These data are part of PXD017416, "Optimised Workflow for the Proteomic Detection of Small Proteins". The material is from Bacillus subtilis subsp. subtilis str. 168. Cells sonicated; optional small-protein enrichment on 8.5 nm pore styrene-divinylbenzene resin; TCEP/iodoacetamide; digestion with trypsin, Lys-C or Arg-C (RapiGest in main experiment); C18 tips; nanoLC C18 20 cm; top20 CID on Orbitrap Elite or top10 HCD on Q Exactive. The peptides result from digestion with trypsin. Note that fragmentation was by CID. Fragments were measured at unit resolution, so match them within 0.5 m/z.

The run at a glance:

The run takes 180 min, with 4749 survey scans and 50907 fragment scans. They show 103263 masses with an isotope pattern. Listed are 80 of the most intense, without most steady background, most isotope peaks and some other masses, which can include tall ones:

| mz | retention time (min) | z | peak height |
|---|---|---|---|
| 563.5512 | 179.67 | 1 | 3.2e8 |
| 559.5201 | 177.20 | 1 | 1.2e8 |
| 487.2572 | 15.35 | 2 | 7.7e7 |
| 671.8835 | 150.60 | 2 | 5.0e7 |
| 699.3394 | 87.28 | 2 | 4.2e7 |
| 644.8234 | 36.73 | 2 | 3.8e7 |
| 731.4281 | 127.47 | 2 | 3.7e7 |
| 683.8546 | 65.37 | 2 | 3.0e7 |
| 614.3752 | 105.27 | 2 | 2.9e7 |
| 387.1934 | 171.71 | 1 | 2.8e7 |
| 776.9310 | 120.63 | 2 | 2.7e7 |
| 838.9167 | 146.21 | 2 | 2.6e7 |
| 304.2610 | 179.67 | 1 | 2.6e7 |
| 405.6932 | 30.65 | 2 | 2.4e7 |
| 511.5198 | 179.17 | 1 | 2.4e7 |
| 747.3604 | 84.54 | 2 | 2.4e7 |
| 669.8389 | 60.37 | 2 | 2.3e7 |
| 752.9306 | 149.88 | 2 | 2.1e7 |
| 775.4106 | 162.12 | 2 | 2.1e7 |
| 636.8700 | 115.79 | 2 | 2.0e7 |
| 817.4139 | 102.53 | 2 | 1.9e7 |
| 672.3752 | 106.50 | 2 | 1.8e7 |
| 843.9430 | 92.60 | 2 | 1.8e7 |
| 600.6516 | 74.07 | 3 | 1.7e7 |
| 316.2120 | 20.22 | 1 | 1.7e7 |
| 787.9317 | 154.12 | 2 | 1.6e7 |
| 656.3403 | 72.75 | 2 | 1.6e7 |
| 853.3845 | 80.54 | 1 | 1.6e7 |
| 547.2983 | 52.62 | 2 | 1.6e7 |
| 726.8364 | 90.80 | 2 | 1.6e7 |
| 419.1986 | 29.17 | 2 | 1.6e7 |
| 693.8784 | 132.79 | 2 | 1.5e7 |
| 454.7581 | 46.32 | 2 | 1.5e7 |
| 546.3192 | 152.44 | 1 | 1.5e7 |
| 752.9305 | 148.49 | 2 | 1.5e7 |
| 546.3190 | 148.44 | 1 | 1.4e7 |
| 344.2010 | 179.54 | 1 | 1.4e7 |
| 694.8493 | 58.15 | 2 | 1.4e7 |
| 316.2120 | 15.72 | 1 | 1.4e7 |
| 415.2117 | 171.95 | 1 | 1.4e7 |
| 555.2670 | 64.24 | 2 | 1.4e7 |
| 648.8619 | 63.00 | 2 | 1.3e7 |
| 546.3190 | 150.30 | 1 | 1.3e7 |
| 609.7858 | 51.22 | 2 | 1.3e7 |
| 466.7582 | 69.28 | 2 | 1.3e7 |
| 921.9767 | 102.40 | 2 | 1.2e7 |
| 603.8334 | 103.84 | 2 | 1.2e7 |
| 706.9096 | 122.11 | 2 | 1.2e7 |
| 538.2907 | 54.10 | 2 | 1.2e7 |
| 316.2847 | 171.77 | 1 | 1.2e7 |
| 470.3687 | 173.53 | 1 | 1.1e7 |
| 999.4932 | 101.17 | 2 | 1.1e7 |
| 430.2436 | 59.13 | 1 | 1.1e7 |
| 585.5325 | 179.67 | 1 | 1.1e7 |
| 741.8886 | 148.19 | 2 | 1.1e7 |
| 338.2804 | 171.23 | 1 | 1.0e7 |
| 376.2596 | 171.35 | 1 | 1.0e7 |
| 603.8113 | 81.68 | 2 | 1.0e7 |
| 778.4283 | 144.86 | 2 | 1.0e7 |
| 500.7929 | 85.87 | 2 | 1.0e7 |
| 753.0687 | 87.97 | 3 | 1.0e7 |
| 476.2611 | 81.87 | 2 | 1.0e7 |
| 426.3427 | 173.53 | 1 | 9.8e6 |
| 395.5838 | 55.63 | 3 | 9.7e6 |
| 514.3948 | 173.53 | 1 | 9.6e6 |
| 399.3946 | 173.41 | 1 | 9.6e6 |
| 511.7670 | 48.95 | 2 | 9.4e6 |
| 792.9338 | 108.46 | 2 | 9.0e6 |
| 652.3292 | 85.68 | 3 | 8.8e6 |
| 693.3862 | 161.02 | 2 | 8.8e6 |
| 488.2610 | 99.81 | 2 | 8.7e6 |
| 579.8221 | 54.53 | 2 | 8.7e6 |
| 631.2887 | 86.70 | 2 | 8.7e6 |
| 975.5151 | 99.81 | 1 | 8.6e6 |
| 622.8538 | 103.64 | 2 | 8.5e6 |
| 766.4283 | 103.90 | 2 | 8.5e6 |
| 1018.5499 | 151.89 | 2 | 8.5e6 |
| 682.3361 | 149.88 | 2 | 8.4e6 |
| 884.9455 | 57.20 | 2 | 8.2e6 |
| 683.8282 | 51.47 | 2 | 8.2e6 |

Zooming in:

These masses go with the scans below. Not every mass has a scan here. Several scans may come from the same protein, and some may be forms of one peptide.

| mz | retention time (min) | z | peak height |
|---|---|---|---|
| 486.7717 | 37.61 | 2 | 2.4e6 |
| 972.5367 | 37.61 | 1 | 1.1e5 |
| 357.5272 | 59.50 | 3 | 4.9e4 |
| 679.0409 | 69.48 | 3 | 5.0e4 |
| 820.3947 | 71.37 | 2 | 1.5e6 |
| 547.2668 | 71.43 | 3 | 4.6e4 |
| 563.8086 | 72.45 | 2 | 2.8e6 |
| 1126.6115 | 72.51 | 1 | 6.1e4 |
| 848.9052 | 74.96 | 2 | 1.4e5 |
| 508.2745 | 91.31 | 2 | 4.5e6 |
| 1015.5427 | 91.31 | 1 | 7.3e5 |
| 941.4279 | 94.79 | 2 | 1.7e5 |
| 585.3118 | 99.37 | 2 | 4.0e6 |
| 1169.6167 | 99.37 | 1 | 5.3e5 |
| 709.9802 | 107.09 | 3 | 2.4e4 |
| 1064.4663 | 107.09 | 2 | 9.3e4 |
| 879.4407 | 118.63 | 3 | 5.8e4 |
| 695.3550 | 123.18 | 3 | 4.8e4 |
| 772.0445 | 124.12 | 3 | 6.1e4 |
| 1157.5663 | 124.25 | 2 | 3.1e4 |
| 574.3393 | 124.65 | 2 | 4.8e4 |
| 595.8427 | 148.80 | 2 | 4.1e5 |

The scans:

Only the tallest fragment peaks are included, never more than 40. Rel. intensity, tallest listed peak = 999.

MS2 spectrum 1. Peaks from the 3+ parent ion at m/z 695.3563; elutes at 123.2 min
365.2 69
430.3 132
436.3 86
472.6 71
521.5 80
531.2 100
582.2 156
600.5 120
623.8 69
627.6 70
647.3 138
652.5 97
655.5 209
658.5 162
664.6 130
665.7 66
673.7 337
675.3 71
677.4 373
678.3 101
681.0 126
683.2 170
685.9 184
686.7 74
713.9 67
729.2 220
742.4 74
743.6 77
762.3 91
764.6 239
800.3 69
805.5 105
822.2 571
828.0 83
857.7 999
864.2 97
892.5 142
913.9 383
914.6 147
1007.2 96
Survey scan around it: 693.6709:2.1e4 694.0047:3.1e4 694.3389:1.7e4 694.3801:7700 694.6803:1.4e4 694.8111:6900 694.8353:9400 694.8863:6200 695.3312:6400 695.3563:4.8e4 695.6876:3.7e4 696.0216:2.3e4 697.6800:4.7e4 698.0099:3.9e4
Identified fragments: {"430.3": "y4", "658.5": "y6", "805.5": "y7", "892.5": "y8", "582.2": "y10++", "655.5": "y11++", "729.2": "y12++", "764.6": "y13++", "822.2": "y14++", "857.7": "y15++", "913.9": "y16++", "1007.2": "y18++", "713.9": "b13++", "828.0": "b15++"}
Proposed peptides:
1. AGEIADAFFNRSFLDPSVK | 0.99
Protein: 6-phospho-beta-glucosidase GmuD (gmuD, O05508)

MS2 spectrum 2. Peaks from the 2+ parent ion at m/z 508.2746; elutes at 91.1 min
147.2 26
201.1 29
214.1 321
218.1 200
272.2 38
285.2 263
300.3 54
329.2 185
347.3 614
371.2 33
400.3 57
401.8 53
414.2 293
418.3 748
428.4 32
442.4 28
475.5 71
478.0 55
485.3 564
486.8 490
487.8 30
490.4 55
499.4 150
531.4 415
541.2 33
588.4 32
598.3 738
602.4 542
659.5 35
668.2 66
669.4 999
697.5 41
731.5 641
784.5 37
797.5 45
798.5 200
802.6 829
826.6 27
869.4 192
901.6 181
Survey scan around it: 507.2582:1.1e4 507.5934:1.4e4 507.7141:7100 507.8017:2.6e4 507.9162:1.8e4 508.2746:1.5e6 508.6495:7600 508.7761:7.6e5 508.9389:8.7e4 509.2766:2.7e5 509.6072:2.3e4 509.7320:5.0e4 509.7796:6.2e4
Identified fragments: {"147.2": "y1", "218.1": "y2", "347.3": "y3", "418.3": "y4", "531.4": "y5", "602.4": "y6", "731.5": "y7", "802.6": "y8", "401.8": "y8++", "901.6": "y9", "214.1": "b2", "285.2": "b3", "414.2": "b4", "485.3": "b5", "598.3": "b6", "669.4": "b7", "798.5": "b8", "869.4": "b9", "201.1": "y2-NH3", "329.2": "y3-H2O", "400.3": "y4-H2O", "784.5": "y8-H2O", "499.4": "precursor-H2O++"}
Proposed peptides:
1. (+43.01)-AVAEALAEAK | 0.90
Protein: Phosphoglycerate kinase (pgk, P40924)

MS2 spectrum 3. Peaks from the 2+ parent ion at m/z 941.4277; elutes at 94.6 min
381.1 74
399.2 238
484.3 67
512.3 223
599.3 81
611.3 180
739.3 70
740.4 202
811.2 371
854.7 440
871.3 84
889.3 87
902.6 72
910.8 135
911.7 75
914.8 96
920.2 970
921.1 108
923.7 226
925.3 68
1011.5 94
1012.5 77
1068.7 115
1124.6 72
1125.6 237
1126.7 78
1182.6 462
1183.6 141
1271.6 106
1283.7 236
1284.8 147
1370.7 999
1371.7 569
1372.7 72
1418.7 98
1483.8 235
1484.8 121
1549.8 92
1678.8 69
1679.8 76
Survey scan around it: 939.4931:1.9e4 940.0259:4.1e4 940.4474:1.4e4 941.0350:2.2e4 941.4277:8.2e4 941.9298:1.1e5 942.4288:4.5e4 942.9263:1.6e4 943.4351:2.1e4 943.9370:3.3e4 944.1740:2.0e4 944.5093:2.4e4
Identified fragments: {"611.3": "y5", "740.4": "y6", "1011.5": "y9", "1068.7": "y10", "1125.6": "y11", "1182.6": "y12", "1283.7": "y13", "1370.7": "y14", "1483.8": "y15", "811.2": "y16++", "854.7": "y17++", "399.2": "b3", "512.3": "b4", "599.3": "b5", "871.3": "b9", "1271.6": "b13", "1418.7": "b14", "1549.8": "b15", "1678.8": "b16", "381.1": "b3-H2O", "739.3": "b7-H2O", "1124.6": "b12-H2O", "484.3": "a4", "1012.5": "y9 M+1", "1126.7": "y11 M+1", "1183.6": "y12 M+1", "1284.8": "y13 M+1", "1371.7": "y14 M+1", "1484.8": "y15 M+1", "1679.8": "b16 M+1"}
Proposed peptides:
1. (+43.01)-MSHISTGGGASLEFMEGK | 0.90
Protein: Phosphoglycerate kinase (pgk, P40924)

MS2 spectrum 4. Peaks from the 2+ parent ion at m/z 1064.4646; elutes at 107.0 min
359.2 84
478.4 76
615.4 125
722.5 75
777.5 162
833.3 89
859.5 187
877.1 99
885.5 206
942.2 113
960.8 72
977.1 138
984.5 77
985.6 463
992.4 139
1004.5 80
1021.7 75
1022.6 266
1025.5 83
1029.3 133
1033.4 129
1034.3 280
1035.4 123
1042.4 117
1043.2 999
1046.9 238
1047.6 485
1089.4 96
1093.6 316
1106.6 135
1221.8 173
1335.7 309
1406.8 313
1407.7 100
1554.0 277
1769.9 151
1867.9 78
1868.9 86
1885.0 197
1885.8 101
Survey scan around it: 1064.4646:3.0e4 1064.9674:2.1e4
Identified fragments: {"478.4": "y4", "615.4": "y5", "859.5": "y7", "1022.6": "y8", "1093.6": "y9", "1221.8": "y10", "1335.7": "y11", "1406.8": "y12", "1554.0": "y13", "777.5": "y13++", "1769.9": "y15", "885.5": "y15++", "942.2": "y16++", "985.6": "y17++", "359.2": "b3", "722.5": "b6", "1106.6": "b10", "1885.0": "b16", "1004.5": "y8-H2O", "1867.9": "b16-NH3", "1407.7": "y12 M+1", "1868.9": "b16-NH3 M+1", "1885.8": "b16 M+1"}
Proposed peptides:
1. (+43.01)-DSISEFANQAYEDHSFPK | 0.90
Protein: UPF0346 protein YozE (yozE, O31864)

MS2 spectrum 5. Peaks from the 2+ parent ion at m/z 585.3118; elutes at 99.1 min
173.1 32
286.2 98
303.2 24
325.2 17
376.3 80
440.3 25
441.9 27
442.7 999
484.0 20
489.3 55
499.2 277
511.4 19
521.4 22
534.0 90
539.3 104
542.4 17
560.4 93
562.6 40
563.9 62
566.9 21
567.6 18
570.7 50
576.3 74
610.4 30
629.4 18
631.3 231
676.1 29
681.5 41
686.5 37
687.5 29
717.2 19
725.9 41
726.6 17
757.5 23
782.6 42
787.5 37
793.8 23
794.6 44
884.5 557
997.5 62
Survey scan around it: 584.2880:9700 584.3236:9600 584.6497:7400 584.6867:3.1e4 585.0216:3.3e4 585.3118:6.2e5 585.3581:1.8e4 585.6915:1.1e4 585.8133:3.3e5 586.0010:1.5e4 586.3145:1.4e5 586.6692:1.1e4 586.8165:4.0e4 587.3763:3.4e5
Identified fragments: {"376.3": "y3", "489.3": "y4", "560.4": "y5", "631.3": "y6", "787.5": "y8", "884.5": "y9", "442.7": "y9++", "997.5": "y10", "499.2": "y10++", "173.1": "b1", "286.2": "b2", "440.3": "b4", "539.3": "b5", "610.4": "b6", "681.5": "b7", "794.6": "b8", "542.4": "y5-H2O", "521.4": "b5-H2O", "576.3": "precursor-H2O++"}
Proposed peptides:
1. (+43.01)-ELPGVAALNDK | 0.90
Protein: Phosphoglycerate kinase (pgk, P40924)

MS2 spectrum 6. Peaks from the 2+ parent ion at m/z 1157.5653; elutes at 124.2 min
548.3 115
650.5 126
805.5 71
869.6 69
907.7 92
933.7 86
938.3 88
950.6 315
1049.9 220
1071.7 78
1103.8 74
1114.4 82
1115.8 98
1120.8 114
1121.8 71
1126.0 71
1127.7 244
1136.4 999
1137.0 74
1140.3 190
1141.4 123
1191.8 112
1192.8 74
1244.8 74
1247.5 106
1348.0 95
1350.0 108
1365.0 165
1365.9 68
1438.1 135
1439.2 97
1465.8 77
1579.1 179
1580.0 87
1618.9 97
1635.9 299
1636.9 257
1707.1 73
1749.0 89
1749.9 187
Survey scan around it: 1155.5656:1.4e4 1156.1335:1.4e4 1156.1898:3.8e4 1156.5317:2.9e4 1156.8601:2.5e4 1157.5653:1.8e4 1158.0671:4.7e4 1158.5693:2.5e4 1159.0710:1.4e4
Identified fragments: {"650.5": "y6", "950.6": "y8", "1120.8": "y10", "1191.8": "y11", "1350.0": "y13", "1579.1": "y16", "1635.9": "y17", "1749.0": "y18", "1365.0": "b15", "933.7": "y8-NH3", "1103.8": "y10-NH3", "1244.8": "y12-H2O", "1618.9": "y17-NH3", "548.3": "b5-H2O", "1247.5": "b14-H2O", "1465.8": "a16", "1049.9": "y9 or y21++", "1121.8": "y10 M+1", "1192.8": "y11 M+1", "1365.9": "b15 M+1", "1580.0": "y16 M+1", "1636.9": "y17 M+1"}
Proposed peptides:
1. DTYSVIGGGDSAAAVEK(+43.01)FGLADK | 0.40
Protein: Phosphoglycerate kinase (pgk, P40924), if the peptide is right

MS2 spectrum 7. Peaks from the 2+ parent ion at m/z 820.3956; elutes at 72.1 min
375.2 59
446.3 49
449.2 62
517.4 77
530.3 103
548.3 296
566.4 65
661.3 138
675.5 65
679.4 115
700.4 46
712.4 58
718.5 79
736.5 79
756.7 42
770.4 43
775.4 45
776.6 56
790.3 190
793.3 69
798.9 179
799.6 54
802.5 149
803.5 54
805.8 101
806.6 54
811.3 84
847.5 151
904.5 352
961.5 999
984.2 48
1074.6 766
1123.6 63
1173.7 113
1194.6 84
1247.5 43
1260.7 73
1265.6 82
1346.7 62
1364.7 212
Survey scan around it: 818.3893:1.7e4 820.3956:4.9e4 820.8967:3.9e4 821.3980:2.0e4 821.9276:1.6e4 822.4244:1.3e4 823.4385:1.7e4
Identified fragments: {"375.2": "y3", "446.3": "y4", "517.4": "y5", "675.5": "y7", "790.3": "y8", "847.5": "y9", "904.5": "y10", "961.5": "y11", "1074.6": "y12", "1173.7": "y13", "1260.7": "y14", "712.4": "y15++", "566.4": "b5", "679.4": "b6", "736.5": "b7", "1123.6": "b12", "1194.6": "b13", "1265.6": "b14", "1364.7": "b15", "449.2": "b4-H2O", "548.3": "b5-H2O", "661.3": "b6-H2O", "718.5": "b7-H2O", "775.4": "b8-H2O", "1247.5": "b14-H2O", "1346.7": "b15-H2O", "811.3": "precursor-H2O++"}
Proposed peptides:
1. DTYSVIGGGDSAAAVEK | 0.99
Protein: Phosphoglycerate kinase (pgk, P40924)

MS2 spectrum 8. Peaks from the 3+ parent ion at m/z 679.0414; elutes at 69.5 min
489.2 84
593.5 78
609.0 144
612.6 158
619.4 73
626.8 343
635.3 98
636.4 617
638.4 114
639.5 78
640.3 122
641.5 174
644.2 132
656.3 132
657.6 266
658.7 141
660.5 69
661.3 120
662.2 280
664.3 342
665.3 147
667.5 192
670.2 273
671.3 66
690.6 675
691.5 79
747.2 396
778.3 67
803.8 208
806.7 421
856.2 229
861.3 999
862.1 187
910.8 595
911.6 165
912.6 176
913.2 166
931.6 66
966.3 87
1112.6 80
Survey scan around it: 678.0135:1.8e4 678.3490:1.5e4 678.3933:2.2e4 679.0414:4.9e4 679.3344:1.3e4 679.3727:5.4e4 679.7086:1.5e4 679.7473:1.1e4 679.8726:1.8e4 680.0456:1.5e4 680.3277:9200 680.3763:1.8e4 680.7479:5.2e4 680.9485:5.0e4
Identified fragments: {"612.6": "y9++", "662.2": "y10++", "690.6": "y11++", "747.2": "y12++", "803.8": "y13++", "861.3": "y14++", "910.8": "y15++", "656.3": "b6", "626.8": "b11++", "638.4": "b6-H2O or y5-NH3"}
Proposed peptides:
1. NTVDLLGVNYYQPRRVK | 0.90
Protein: 6-phospho-beta-glucosidase GmuD (gmuD, O05508)

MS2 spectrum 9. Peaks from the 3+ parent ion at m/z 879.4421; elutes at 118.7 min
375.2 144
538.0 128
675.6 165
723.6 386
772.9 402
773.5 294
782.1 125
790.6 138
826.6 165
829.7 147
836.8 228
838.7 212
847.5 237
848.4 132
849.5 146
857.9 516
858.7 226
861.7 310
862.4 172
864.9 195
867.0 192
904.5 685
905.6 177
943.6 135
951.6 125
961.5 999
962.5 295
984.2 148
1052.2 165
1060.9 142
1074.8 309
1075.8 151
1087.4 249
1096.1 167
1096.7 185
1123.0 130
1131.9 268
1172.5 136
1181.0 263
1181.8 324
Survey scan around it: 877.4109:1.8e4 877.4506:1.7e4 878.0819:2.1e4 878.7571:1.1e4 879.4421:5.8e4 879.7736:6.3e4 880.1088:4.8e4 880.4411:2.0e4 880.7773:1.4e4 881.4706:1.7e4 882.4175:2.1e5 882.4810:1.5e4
Identified fragments: {"375.2": "y3", "675.6": "y7", "790.6": "y8", "847.5": "y9", "904.5": "y10", "961.5": "y11", "1074.8": "y12", "538.0": "y12++", "826.6": "b9", "782.1": "b15++", "838.7": "b16++", "867.0": "b17++", "1060.9": "b22++", "1096.1": "b23++", "1131.9": "b24++", "1181.0": "b25++", "943.6": "y11-H2O", "723.6": "b14-H2O++", "772.9": "b15-H2O++", "829.7": "b16-H2O++", "857.9": "b17-H2O++", "848.4": "y9 M+1", "905.6": "y10 M+1", "962.5": "y11 M+1", "1075.8": "y12 M+1"}
Proposed peptides:
1. AVAEALAEAK(+43.01)DTYSVIGGGDSAAAVEK | 0.35
Protein: Phosphoglycerate kinase (pgk, P40924), if the peptide is right

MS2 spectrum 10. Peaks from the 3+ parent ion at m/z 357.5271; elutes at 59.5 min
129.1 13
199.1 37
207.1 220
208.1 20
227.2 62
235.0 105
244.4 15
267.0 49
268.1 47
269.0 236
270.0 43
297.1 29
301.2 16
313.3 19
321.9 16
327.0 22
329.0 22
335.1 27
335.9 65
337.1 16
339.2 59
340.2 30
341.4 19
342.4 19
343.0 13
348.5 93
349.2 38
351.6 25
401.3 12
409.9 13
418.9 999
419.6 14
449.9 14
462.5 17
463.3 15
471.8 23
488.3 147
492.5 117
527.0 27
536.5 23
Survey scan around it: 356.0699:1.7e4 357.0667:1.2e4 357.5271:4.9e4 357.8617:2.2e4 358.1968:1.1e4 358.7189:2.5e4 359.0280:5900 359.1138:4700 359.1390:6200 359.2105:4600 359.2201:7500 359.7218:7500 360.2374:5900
Identified fragments: {"536.5": "y4", "269.0": "y4++", "418.9": "y6++", "492.5": "y7++", "235.0": "b2", "207.1": "a2"}
Proposed peptides:
1. SFYHYLLK | 0.99
Protein: UPF0346 protein YozE (yozE, O31864)

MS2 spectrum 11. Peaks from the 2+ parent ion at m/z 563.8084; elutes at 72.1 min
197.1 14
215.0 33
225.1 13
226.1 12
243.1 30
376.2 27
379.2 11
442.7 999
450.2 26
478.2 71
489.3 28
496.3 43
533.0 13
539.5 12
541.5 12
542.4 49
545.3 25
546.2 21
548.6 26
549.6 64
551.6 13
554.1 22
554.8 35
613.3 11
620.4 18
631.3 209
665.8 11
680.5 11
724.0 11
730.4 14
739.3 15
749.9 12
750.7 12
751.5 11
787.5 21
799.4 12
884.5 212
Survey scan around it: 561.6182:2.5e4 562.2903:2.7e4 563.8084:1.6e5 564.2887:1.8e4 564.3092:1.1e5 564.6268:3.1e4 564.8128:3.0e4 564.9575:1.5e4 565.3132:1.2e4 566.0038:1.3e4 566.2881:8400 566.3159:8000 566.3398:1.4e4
Against scan 5, this peptide measures about 43.01 Da lighter. Recurring here: scan 5's y3, y4, y6, y8, y9 and y9++. Shifted by that mass: that scan's b2 to 243.1, b5 to 496.3.
Identified fragments: {"376.2": "y3", "489.3": "y4", "631.3": "y6", "787.5": "y8", "884.5": "y9", "442.7": "y9++", "243.1": "b2", "496.3": "b5", "542.4": "y5-H2O", "478.2": "b5-H2O", "215.0": "a2", "554.8": "precursor-H2O++"}
Proposed peptides:
1. ELPGVAALNDK | 0.99
Protein: Phosphoglycerate kinase (pgk, P40924)

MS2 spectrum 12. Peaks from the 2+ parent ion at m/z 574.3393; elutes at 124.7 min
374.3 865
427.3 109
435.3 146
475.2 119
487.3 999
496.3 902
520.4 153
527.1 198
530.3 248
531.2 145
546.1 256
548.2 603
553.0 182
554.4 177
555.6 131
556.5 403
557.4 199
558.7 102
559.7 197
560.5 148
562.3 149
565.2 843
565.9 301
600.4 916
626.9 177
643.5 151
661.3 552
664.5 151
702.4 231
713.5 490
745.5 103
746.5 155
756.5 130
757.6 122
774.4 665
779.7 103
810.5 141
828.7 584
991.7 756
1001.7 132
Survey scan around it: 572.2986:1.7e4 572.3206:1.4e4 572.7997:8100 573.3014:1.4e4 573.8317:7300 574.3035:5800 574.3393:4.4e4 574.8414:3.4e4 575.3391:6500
Identified fragments: {"374.3": "y3", "487.3": "y4", "600.4": "y5", "713.5": "y6", "828.7": "y7", "991.7": "y8", "496.3": "y8++", "546.1": "y9++", "435.3": "b4", "548.2": "b5", "661.3": "b6", "774.4": "b7", "1001.7": "b9", "810.5": "y7-H2O", "530.3": "b5-H2O", "756.5": "b7-H2O", "565.2": "precursor-H2O++"}
Proposed peptides:
1. GVYDILINLK | 0.99
Protein: 6-phospho-beta-glucosidase GmuD (gmuD, O05508)

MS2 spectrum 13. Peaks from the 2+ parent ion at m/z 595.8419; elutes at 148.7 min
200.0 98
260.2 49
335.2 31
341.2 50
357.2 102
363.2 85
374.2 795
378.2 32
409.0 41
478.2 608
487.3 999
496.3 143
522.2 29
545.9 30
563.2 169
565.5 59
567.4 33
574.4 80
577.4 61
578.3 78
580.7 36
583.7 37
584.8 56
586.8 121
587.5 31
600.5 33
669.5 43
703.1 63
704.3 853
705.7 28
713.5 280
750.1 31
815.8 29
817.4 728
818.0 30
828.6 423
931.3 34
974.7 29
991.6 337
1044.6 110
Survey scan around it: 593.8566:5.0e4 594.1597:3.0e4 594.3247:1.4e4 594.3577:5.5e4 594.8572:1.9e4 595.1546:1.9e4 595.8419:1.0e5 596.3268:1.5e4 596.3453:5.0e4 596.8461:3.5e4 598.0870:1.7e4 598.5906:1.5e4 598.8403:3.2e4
Against scan 12, the neutral mass is about 43.01 Da heavier. The peaks in common include that scan's y3, y4, y5, y6, y7, y8, y8++ and y9++. Moved by the same mass: scan 12's b4 to 478.2, b6 to 704.3, b7 to 817.4, b9 to 1044.6.
Identified fragments: {"260.2": "y2", "374.2": "y3", "487.3": "y4", "600.5": "y5", "713.5": "y6", "828.6": "y7", "991.6": "y8", "496.3": "y8++", "545.9": "y9++", "200.0": "b2", "363.2": "b3", "478.2": "b4", "704.3": "b6", "817.4": "b7", "1044.6": "b9", "335.2": "a3", "357.2": "y6++ or y3-NH3", "586.8": "precursor-H2O++"}
Proposed peptides:
1. (+43.01)-GVYDILINLK | 0.90
Protein: 6-phospho-beta-glucosidase GmuD (gmuD, O05508)

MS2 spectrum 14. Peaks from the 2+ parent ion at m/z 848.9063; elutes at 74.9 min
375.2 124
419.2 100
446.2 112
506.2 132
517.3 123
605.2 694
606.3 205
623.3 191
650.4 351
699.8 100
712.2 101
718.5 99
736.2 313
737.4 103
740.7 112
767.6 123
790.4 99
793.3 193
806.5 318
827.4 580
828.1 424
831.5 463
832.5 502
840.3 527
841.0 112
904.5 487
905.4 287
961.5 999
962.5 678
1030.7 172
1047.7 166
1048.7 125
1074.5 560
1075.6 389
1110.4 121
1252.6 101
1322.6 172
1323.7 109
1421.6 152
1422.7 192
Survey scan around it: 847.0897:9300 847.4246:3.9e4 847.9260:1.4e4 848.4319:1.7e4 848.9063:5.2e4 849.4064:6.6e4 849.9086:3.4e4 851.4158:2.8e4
Compared with scan 7, the neutral mass is about 57.02 Da heavier. The peaks in common include scan 7's y3, y4, y5, y8, y10, y11 and y12. Shifted by that mass: that scan's b5 to 623.3, b6 to 736.2, b7 to 793.3, b14 to 1322.6, b15 to 1421.6.
Identified fragments: {"375.2": "y3", "446.2": "y4", "517.3": "y5", "790.4": "y8", "904.5": "y10", "961.5": "y11", "1074.5": "y12", "623.3": "b5", "736.2": "b6", "793.3": "b7", "1322.6": "b14", "1421.6": "b15", "419.2": "b3-H2O", "506.2": "b4-H2O", "605.2": "b5-H2O", "832.5": "b8-H2O", "840.3": "precursor-H2O++", "606.3": "b5-H2O M+1", "737.4": "b6 M+1", "905.4": "y10 M+1", "962.5": "y11 M+1", "1075.6": "y12 M+1", "1323.7": "b14 M+1"}
Proposed peptides:
1. (+57.02)-DTYSVIGGGDSAAAVEK | 0.60
2. D(+57.02)TYSVIGGGDSAAAVEK | 0.05
These differ only in where the modification sits.
Protein: Phosphoglycerate kinase (pgk, P40924), if the peptide is right

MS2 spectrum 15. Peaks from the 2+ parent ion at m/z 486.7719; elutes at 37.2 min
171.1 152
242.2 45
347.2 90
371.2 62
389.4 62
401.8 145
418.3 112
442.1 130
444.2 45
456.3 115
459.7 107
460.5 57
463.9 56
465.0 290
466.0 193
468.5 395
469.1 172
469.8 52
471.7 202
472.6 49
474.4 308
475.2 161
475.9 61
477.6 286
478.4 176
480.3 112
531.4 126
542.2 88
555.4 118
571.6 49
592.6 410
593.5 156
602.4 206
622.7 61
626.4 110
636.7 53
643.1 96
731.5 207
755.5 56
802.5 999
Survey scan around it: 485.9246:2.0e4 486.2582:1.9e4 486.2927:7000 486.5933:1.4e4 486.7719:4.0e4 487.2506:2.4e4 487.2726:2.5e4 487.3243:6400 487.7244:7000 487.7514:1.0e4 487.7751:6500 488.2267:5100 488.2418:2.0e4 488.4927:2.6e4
Relative to scan 2, this peptide measures about 43.01 Da lighter. Recurring here: scan 2's y3, y4, y5, y6, y7, y8 and y8++. Moved by the same mass: scan 2's b2 to 171.1, b3 to 242.2, b4 to 371.2, b6 to 555.4, b7 to 626.4.
Identified fragments: {"347.2": "y3", "418.3": "y4", "531.4": "y5", "602.4": "y6", "731.5": "y7", "802.5": "y8", "401.8": "y8++", "171.1": "b2", "242.2": "b3", "371.2": "b4", "555.4": "b6", "626.4": "b7", "755.5": "b8"}
Proposed peptides:
1. AVAEALAEAK | 0.99
Protein: Phosphoglycerate kinase (pgk, P40924)

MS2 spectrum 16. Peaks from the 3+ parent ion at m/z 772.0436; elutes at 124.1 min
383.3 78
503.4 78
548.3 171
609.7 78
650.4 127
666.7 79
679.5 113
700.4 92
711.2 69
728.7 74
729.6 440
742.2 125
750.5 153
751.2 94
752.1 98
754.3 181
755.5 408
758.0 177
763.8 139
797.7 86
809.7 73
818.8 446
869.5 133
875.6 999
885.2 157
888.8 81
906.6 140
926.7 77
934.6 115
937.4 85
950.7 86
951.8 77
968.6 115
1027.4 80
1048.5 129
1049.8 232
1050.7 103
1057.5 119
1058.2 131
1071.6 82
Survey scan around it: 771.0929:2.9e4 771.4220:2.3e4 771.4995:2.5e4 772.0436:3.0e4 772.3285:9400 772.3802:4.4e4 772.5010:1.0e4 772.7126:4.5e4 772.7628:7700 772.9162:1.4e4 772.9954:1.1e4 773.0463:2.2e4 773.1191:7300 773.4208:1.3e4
Identified fragments: {"503.4": "y5", "650.4": "y6", "950.7": "y8", "818.8": "y17++", "700.4": "y21+++", "679.5": "b6", "906.6": "b18++", "1027.4": "b21++", "809.7": "y17-H2O++", "548.3": "b5-H2O", "1049.8": "y21++ or y9"}
Proposed peptides:
1. DTYSVIGGGDSAAAVEK(+43.01)FGLADK | 0.40
Protein: Phosphoglycerate kinase (pgk, P40924), if the peptide is right

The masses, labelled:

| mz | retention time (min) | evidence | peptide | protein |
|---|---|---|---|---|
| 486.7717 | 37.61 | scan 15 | AVAEALAEAK | pgk |
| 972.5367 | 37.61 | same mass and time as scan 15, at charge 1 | AVAEALAEAK | pgk |
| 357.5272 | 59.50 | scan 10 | SFYHYLLK | yozE |
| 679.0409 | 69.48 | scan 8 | NTVDLLGVNYYQPRRVK | gmuD |
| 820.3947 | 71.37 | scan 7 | DTYSVIGGGDSAAAVEK | pgk |
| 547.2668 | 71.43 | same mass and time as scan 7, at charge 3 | DTYSVIGGGDSAAAVEK | pgk |
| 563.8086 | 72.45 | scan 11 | ELPGVAALNDK | pgk |
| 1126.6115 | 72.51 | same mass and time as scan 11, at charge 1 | ELPGVAALNDK | pgk |
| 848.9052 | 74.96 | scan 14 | (+57.02)-DTYSVIGGGDSAAAVEK (uncertain) | pgk, if the peptide is right |
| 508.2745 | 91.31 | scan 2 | (+43.01)-AVAEALAEAK | pgk |
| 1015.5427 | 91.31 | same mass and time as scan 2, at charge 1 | (+43.01)-AVAEALAEAK | pgk |
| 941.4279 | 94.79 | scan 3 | (+43.01)-MSHISTGGGASLEFMEGK | pgk |
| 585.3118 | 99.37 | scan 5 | (+43.01)-ELPGVAALNDK | pgk |
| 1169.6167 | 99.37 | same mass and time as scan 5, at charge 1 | (+43.01)-ELPGVAALNDK | pgk |
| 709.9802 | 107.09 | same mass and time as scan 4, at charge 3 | (+43.01)-DSISEFANQAYEDHSFPK | yozE |
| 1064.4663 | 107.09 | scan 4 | (+43.01)-DSISEFANQAYEDHSFPK | yozE |
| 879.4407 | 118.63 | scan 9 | AVAEALAEAK(+43.01)DTYSVIGGGDSAAAVEK (only a guess) | pgk, if the peptide is right |
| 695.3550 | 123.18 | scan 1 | AGEIADAFFNRSFLDPSVK | gmuD |
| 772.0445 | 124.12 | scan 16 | DTYSVIGGGDSAAAVEK(+43.01)FGLADK (only a guess) | pgk, if the peptide is right |
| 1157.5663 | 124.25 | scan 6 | DTYSVIGGGDSAAAVEK(+43.01)FGLADK (only a guess) | pgk, if the peptide is right |
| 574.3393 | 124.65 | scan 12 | GVYDILINLK | gmuD |
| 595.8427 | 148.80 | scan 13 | (+43.01)-GVYDILINLK | gmuD |

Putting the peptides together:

- Scans 1, 8, 12 and 13: 3 peptides of 6-phospho-beta-glucosidase GmuD (gmuD, O05508). These scans cover residues 242-260, 291-307 and 347-356 of its 465 residues.
- Scans 2, 3, 5, 7, 11 and 15: 4 peptides of Phosphoglycerate kinase (pgk, P40924). These scans cover residues 333-359 and 366-394 of its 394 residues. Scans 6, 9, 14 and 16 may belong here too.
- Scans 4 and 10: 2 peptides of UPF0346 protein YozE (yozE, O31864). These scans cover residues 3-10 and 18-35 of its 74 residues.